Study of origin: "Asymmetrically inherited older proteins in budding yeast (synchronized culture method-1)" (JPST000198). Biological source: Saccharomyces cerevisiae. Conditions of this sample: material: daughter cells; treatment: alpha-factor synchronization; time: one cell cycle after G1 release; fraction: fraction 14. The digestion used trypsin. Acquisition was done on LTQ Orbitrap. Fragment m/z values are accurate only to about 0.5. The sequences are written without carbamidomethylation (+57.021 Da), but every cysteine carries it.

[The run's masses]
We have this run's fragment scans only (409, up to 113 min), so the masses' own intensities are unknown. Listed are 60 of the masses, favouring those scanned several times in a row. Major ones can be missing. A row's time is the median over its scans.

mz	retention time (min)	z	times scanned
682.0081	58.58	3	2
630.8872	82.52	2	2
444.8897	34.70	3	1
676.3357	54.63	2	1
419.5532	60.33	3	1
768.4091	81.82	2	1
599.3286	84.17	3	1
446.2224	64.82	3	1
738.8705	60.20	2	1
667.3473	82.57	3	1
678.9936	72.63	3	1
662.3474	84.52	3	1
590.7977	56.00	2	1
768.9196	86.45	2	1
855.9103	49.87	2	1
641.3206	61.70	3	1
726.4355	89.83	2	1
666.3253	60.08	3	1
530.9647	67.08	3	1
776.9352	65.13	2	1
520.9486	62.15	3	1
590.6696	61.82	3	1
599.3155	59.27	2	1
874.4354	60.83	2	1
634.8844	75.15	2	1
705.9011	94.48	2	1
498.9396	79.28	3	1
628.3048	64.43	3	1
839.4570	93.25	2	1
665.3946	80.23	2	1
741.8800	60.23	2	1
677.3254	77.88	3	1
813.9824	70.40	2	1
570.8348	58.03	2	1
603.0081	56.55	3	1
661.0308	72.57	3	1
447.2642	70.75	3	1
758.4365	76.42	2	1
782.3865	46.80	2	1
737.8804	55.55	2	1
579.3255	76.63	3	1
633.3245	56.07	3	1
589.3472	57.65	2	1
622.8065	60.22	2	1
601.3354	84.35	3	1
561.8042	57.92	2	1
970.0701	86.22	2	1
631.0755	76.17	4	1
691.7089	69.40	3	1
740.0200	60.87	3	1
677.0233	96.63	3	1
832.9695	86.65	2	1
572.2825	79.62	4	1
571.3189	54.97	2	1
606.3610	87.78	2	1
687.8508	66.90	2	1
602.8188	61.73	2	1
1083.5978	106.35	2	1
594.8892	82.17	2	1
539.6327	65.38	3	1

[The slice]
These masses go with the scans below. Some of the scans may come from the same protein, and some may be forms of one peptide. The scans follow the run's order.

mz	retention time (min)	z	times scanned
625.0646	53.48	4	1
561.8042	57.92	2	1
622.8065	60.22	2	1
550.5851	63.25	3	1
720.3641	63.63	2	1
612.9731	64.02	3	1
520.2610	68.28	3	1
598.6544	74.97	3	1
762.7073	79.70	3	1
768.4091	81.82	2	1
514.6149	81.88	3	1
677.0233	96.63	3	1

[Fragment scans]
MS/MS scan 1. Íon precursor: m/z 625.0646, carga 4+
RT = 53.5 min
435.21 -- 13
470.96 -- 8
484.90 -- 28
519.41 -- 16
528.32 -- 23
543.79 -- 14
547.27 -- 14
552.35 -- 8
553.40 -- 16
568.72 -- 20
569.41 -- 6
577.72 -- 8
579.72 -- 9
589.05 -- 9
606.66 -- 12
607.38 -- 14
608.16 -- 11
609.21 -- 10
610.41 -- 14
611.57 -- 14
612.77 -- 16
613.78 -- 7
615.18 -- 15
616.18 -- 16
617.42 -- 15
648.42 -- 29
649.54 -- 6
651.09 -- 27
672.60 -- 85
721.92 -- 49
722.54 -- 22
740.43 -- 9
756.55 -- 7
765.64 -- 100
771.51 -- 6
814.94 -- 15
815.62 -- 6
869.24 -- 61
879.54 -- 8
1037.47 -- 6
Ions assigned: y5 = 547.27, y6 = 648.42, y11^2 = 615.18, y12^2 = 672.60, y13^2 = 721.92, y14^2 = 765.64, y15^2 = 814.94, y15^3 = 543.79, y16^2 = 879.54, y21^3 = 771.51, b7 = 740.43, b8^2 = 435.21, b9^2 = 484.90, b10^2 = 528.32, b11^2 = 577.72, b16^3 = 579.72, b18^3 = 651.09, y14-H2O^2 = 756.55, b5-H2O = 552.35, b10-H2O = 1037.47, b11-H2O^2 = 568.72, b8 or b16^2 = 869.24, y6 M+1 = 649.54
Peptide call: NASHCAVEVSVDKPQNITPTTTK
Estimated probability: 90%
Source protein: DNA polymerase alpha catalytic subunit A (POL1, P13382)

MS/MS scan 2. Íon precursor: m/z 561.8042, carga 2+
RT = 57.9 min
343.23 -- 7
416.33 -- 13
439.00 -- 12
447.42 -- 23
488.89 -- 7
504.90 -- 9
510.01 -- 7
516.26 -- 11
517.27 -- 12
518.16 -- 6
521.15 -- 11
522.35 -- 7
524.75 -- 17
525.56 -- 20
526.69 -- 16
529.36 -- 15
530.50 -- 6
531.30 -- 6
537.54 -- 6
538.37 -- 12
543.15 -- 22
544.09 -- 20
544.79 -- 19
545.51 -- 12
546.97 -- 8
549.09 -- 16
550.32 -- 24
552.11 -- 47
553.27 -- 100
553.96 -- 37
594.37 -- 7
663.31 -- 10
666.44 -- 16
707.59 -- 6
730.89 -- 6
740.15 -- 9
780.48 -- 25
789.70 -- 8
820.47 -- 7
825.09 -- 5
Ions assigned: y3 = 416.33, y4 = 529.36, y5 = 666.44, y6 = 780.48, y7^2 = 447.42, y8^2 = 504.90, b3 = 343.23, b5 = 594.37, b6 = 707.59, b7 = 820.47, prec-H2O^2 = 553.27, y4 M+1 = 530.50
Peptide call: NDLNHLLQR
Estimated probability: 99%
Source protein: Probable 26S proteasome regulatory subunit p27 (NAS2, P40555)

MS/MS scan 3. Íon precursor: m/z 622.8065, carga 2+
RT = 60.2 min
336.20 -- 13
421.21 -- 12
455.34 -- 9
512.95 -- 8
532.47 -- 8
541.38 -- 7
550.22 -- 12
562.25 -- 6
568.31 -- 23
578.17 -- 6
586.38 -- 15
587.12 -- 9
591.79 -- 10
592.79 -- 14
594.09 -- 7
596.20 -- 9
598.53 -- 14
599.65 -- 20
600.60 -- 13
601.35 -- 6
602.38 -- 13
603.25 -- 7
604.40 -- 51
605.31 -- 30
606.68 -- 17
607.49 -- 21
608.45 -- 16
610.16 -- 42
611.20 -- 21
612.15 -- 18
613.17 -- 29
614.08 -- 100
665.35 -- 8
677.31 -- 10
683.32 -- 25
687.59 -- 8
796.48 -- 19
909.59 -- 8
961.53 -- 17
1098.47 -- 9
Ions assigned: y3 = 421.21, y4 = 568.31, y5 = 683.32, y6 = 796.48, y7 = 909.59, y7^2 = 455.34, y8^2 = 512.95, y9^2 = 541.38, b3 = 336.20, b5 = 562.25, b6 = 677.31, b8 = 961.53, b9 = 1098.47, y5-H2O = 665.35, y9-H2O^2 = 532.47, y4-H2O or b9^2 = 550.22, prec-H2O^2 = 614.08
Peptide call: YGDLLDFHHK
Estimated probability: 99%
Source protein: Presequence protease, mitochondrial (CYM1, P32898)

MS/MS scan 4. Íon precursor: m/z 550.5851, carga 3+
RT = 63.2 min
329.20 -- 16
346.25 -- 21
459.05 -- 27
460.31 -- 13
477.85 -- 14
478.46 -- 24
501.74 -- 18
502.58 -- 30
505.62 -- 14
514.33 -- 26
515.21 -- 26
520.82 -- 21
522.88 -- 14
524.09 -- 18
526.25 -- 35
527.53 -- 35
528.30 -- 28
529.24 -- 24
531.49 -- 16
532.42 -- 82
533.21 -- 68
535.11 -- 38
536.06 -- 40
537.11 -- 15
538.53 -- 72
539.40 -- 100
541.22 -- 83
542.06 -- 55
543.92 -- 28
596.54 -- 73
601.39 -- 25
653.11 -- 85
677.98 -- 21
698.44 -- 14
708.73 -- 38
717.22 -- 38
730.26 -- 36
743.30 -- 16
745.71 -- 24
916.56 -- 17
Ions assigned: y4 = 514.33, y5 = 601.39, y6 = 730.26, y7 = 916.56, y8^2 = 502.58, y10^2 = 596.54, y11^2 = 653.11, y12^2 = 717.22, y12^3 = 478.46, y13^2 = 745.71, b3 = 346.25, b12-H2O^2 = 677.98, b13-H2O^2 = 743.30, b4 or y7^2 = 459.05
Peptide call: CGQLSTSWESHVMK
Estimated probability: 99%
Source protein: AP-3 complex subunit beta (APL6, P46682)

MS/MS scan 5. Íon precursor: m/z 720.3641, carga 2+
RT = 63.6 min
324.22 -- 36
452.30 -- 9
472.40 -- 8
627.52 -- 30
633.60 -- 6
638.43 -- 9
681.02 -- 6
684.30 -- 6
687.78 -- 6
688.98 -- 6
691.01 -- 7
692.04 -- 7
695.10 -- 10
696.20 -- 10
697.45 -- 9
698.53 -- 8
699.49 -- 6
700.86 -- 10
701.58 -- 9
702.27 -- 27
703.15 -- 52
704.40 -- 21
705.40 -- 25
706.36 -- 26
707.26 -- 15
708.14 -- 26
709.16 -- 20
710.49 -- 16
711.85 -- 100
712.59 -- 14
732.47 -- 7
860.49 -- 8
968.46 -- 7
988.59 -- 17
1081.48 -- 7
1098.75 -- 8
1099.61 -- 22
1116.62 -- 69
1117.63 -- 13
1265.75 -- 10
Ions assigned: y4 = 472.40, y6 = 732.47, y7 = 860.49, y8 = 988.59, y9 = 1116.62, y10^2 = 627.52, b2 = 324.22, b3 = 452.30, b7 = 968.46, b8 = 1081.48, b10 = 1265.75, b10^2 = 633.60, y9-H2O = 1098.75, y9-NH3 = 1099.61, prec-H2O^2 = 711.85, y9 M+1 = 1117.63
Peptide call: WHQQQMELALR
Estimated probability: 99%
Source protein: General negative regulator of transcription subunit 3 (NOT3, P06102)

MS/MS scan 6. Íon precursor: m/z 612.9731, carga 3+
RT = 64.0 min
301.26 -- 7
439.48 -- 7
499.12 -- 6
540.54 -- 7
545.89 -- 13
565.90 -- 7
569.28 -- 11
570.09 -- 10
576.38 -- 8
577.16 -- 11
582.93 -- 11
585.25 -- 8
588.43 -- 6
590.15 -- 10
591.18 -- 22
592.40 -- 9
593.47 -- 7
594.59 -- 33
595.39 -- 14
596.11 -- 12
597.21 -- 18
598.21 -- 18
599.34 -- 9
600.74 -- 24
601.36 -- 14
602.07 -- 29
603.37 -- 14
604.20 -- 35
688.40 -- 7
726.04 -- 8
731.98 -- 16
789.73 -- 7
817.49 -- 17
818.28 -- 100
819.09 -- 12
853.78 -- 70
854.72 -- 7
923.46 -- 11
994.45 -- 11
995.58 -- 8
Ions assigned: y8^2 = 499.12, y11^2 = 688.40, y13^2 = 789.73, y14^2 = 818.28, y14^3 = 545.89, y15^2 = 853.78
Peptide call: MAGSDIHEALHYPVYK(+6.02)
Estimated probability: 35%
Source protein: UPF0744 protein YSC83 (YSC83, P32792), if the peptide is right

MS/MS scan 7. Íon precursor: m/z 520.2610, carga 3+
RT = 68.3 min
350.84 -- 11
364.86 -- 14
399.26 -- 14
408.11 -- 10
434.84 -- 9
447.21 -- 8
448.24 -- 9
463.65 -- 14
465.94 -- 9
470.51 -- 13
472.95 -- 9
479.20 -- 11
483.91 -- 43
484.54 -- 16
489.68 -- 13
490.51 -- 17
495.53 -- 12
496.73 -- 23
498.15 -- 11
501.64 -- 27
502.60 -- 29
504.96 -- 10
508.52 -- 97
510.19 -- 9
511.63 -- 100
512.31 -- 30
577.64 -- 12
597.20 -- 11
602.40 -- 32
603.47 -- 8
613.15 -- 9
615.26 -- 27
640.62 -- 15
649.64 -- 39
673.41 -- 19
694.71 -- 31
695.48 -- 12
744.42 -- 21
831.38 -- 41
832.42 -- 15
Ions assigned: y5 = 602.40, y6 = 673.41, y7 = 744.42, y8 = 831.38, y9^2 = 472.95, y12^2 = 649.64, b5 = 615.26, b6^2 = 364.86, b7^2 = 408.11, b9^2 = 479.20, b5-H2O = 597.20, b8-H2O^2 = 434.84, y5 M+1 = 603.47, y8 M+1 = 832.42
Peptide call: CTTDHISAAGVWLK
Estimated probability: 90%
Source protein: Homocitrate dehydratase, mitochondrial (ACO2, P39533)

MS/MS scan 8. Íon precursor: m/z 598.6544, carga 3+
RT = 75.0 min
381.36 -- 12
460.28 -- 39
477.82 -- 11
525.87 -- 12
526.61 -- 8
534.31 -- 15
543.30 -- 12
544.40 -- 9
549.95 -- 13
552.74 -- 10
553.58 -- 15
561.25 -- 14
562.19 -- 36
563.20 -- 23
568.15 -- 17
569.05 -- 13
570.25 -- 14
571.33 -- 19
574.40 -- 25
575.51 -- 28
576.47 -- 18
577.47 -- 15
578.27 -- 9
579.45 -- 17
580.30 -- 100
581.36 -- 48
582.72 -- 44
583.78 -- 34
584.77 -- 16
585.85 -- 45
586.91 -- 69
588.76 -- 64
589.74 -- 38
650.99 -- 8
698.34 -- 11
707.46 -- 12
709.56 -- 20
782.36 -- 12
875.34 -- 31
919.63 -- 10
Ions assigned: y3 = 381.36, y6 = 709.56, y8 = 919.63, y8^2 = 460.28, y11^2 = 582.72, b8 = 875.34, b10^2 = 543.30, b12^2 = 650.99, b13^2 = 707.46, b9-H2O^2 = 477.82, b10-H2O^2 = 534.31
Peptide call: SHEIYSGTPIQSISLR(+6.02)
Estimated probability: 85%
Source protein: Histone-lysine N-methyltransferase, H3 lysine-79 specific (DOT1, Q04089)

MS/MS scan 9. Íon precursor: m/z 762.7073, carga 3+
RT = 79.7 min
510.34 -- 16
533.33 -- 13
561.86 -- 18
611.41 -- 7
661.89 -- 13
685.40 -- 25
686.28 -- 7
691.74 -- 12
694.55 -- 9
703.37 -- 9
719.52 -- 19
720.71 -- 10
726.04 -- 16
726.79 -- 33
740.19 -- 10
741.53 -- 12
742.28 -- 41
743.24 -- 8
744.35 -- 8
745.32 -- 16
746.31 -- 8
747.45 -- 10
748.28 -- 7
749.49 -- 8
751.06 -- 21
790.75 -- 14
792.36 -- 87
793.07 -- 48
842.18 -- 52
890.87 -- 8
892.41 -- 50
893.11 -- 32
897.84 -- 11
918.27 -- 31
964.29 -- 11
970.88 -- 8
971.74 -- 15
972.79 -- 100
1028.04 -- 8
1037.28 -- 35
Ions assigned: y12^2 = 661.89, y13^2 = 742.28, y14^2 = 792.36, y15^2 = 842.18, y16^2 = 892.41, y17^2 = 972.79, y18^2 = 1037.28, y18^3 = 691.74, b7 = 703.37, b9 = 964.29, y18-H2O^2 = 1028.04, b10^2 or y9^2 = 533.33, y10^2 or y15^3 = 561.86
Peptide call: GGVECTVTCTVGDLHAITPHR(+6.02)
Estimated probability: 99%
Source protein: Pro-apoptotic serine protease NMA111 (NMA111, P53920)

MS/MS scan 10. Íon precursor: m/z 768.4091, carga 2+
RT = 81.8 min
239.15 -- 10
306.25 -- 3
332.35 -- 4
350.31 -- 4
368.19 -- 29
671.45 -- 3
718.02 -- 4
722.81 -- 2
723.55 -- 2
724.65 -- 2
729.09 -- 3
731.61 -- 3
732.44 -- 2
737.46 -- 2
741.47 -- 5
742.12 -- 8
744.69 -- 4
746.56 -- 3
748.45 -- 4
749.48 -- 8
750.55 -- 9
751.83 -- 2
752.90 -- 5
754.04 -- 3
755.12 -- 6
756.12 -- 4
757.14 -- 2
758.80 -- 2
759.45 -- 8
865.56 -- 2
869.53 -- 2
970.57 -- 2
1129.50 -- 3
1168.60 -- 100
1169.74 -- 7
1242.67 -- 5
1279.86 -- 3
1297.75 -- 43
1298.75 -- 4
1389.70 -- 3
Ions assigned: y5 = 671.45, y7 = 869.53, y8 = 970.57, y10 = 1168.60, y11 = 1297.75, y12^2 = 718.02, b2 = 239.15, b3 = 368.19, b8 = 865.56, b10 = 1129.50, b11 = 1242.67, b12 = 1389.70, y11-H2O = 1279.86, b3-H2O = 350.31, b7-H2O = 748.45, prec-H2O^2 = 759.45, y10 M+1 = 1169.74, y11 M+1 = 1298.75
Peptide call: THEPTTVVTYLFK
Estimated probability: 99%
Source protein: Arginine--tRNA ligase, cytoplasmic (YDR341C, Q05506)

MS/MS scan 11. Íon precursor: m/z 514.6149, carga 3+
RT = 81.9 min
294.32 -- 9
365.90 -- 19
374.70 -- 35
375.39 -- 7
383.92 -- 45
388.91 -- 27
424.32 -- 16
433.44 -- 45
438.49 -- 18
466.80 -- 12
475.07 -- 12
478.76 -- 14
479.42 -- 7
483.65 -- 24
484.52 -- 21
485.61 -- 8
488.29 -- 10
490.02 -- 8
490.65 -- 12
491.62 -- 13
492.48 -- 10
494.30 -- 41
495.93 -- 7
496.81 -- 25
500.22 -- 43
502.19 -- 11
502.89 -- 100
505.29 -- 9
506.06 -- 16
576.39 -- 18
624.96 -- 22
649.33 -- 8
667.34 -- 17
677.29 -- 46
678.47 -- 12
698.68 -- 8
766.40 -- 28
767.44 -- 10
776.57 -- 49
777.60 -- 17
Ions assigned: y4 = 576.39, y5 = 677.29, y6 = 776.57, y6^2 = 388.91, y7^2 = 438.49, b6 = 667.34, b7 = 766.40, b7^2 = 383.92, b8^2 = 433.44, b6-H2O = 649.33, b7-H2O^2 = 374.70, b8-H2O^2 = 424.32, y5 M+1 = 678.47, b7 M+1 = 767.44, y6 M+1 = 777.60
Peptide call: THEPTTVVTYLFK(+6.02)
Estimated probability: 70%
Source protein: Arginine--tRNA ligase, cytoplasmic (YDR341C, Q05506), if the peptide is right

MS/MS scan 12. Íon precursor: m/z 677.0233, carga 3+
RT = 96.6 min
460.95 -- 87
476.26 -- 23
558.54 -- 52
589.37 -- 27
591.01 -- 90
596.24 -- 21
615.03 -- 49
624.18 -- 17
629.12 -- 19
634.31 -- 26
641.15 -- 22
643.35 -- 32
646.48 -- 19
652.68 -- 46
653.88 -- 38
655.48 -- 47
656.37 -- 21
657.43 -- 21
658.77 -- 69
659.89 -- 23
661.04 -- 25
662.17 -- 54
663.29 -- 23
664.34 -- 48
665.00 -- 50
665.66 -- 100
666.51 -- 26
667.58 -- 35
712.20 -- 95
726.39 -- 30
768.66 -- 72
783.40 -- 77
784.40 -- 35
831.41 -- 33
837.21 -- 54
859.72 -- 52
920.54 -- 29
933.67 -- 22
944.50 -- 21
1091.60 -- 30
Ions assigned: y5 = 629.12, y6 = 726.39, y7 = 783.40, y8 = 920.54, y8^2 = 460.95, y10^2 = 591.01, y11^2 = 655.48, y12^2 = 712.20, y13^2 = 768.66, y14^2 = 837.21, y14^3 = 558.54, y15^3 = 596.24, y16^3 = 634.31, b10^2 = 624.18, b11^2 = 652.68, y11-H2O^2 = 646.48, b4-H2O = 476.26, b5-H2O = 589.37, b8-H2O = 944.50, y7 M+1 = 784.40
Peptide call: ENLHILELFHGPTYAFK
Estimated probability: 99%
Source protein: Threonine synthase (THR4, P16120)

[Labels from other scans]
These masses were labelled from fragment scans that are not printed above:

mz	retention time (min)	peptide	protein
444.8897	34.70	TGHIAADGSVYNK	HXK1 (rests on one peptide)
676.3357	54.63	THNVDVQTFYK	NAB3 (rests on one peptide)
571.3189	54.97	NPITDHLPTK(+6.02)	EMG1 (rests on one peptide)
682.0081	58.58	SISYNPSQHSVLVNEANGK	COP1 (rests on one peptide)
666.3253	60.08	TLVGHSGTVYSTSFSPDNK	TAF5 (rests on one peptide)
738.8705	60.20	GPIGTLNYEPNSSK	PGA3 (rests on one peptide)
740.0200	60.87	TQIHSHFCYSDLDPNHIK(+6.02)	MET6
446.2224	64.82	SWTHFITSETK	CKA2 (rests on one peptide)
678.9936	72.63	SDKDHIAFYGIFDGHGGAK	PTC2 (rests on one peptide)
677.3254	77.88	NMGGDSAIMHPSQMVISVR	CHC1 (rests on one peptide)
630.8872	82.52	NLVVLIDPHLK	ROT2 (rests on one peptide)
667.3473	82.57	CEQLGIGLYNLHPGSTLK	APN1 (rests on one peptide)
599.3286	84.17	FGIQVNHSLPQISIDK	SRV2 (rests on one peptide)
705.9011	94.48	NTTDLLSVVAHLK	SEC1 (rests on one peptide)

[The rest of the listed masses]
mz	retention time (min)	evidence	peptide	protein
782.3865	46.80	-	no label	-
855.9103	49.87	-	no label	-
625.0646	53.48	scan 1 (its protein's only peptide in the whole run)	NASHCAVEVSVDKPQNITPTTTK	POL1 (rests on one peptide)
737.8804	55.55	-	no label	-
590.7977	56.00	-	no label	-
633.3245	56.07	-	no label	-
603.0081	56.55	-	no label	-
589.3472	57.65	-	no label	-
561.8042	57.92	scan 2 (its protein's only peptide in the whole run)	NDLNHLLQR	NAS2 (rests on one peptide)
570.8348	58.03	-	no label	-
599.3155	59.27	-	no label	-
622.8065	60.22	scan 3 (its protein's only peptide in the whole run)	YGDLLDFHHK	CYM1 (rests on one peptide)
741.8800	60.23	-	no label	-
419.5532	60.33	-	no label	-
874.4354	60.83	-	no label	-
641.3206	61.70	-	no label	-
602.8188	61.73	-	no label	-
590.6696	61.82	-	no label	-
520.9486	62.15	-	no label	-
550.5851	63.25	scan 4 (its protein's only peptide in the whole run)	CGQLSTSWESHVMK	APL6 (rests on one peptide)
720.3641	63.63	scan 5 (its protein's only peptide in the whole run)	WHQQQMELALR	NOT3 (rests on one peptide)
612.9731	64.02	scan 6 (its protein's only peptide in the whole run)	MAGSDIHEALHYPVYK(+6.02) (only a guess)	YSC83, if the peptide is right (rests on one peptide)
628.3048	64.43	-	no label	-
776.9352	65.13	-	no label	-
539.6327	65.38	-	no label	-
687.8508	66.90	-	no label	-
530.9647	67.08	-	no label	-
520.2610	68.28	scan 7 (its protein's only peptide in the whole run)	CTTDHISAAGVWLK	ACO2 (rests on one peptide)
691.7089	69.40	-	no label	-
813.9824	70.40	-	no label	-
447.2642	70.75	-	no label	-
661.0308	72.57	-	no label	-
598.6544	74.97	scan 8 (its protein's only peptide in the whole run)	SHEIYSGTPIQSISLR(+6.02)	DOT1 (rests on one peptide)
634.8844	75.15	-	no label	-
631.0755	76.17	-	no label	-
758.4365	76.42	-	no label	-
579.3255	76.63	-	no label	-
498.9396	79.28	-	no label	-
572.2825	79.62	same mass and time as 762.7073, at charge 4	GGVECTVTCTVGDLHAITPHR(+6.02)	NMA111
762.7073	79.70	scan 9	GGVECTVTCTVGDLHAITPHR(+6.02)	NMA111
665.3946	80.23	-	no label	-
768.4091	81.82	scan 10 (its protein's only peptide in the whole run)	THEPTTVVTYLFK	YDR341C (rests on one peptide)
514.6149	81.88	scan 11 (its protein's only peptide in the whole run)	THEPTTVVTYLFK(+6.02) (uncertain)	YDR341C, if the peptide is right (rests on one peptide)
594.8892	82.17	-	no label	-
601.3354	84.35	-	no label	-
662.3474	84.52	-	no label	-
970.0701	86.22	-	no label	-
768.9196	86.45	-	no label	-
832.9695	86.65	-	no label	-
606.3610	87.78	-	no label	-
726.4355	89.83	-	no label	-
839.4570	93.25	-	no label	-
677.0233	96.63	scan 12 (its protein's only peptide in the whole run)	ENLHILELFHGPTYAFK	THR4 (rests on one peptide)
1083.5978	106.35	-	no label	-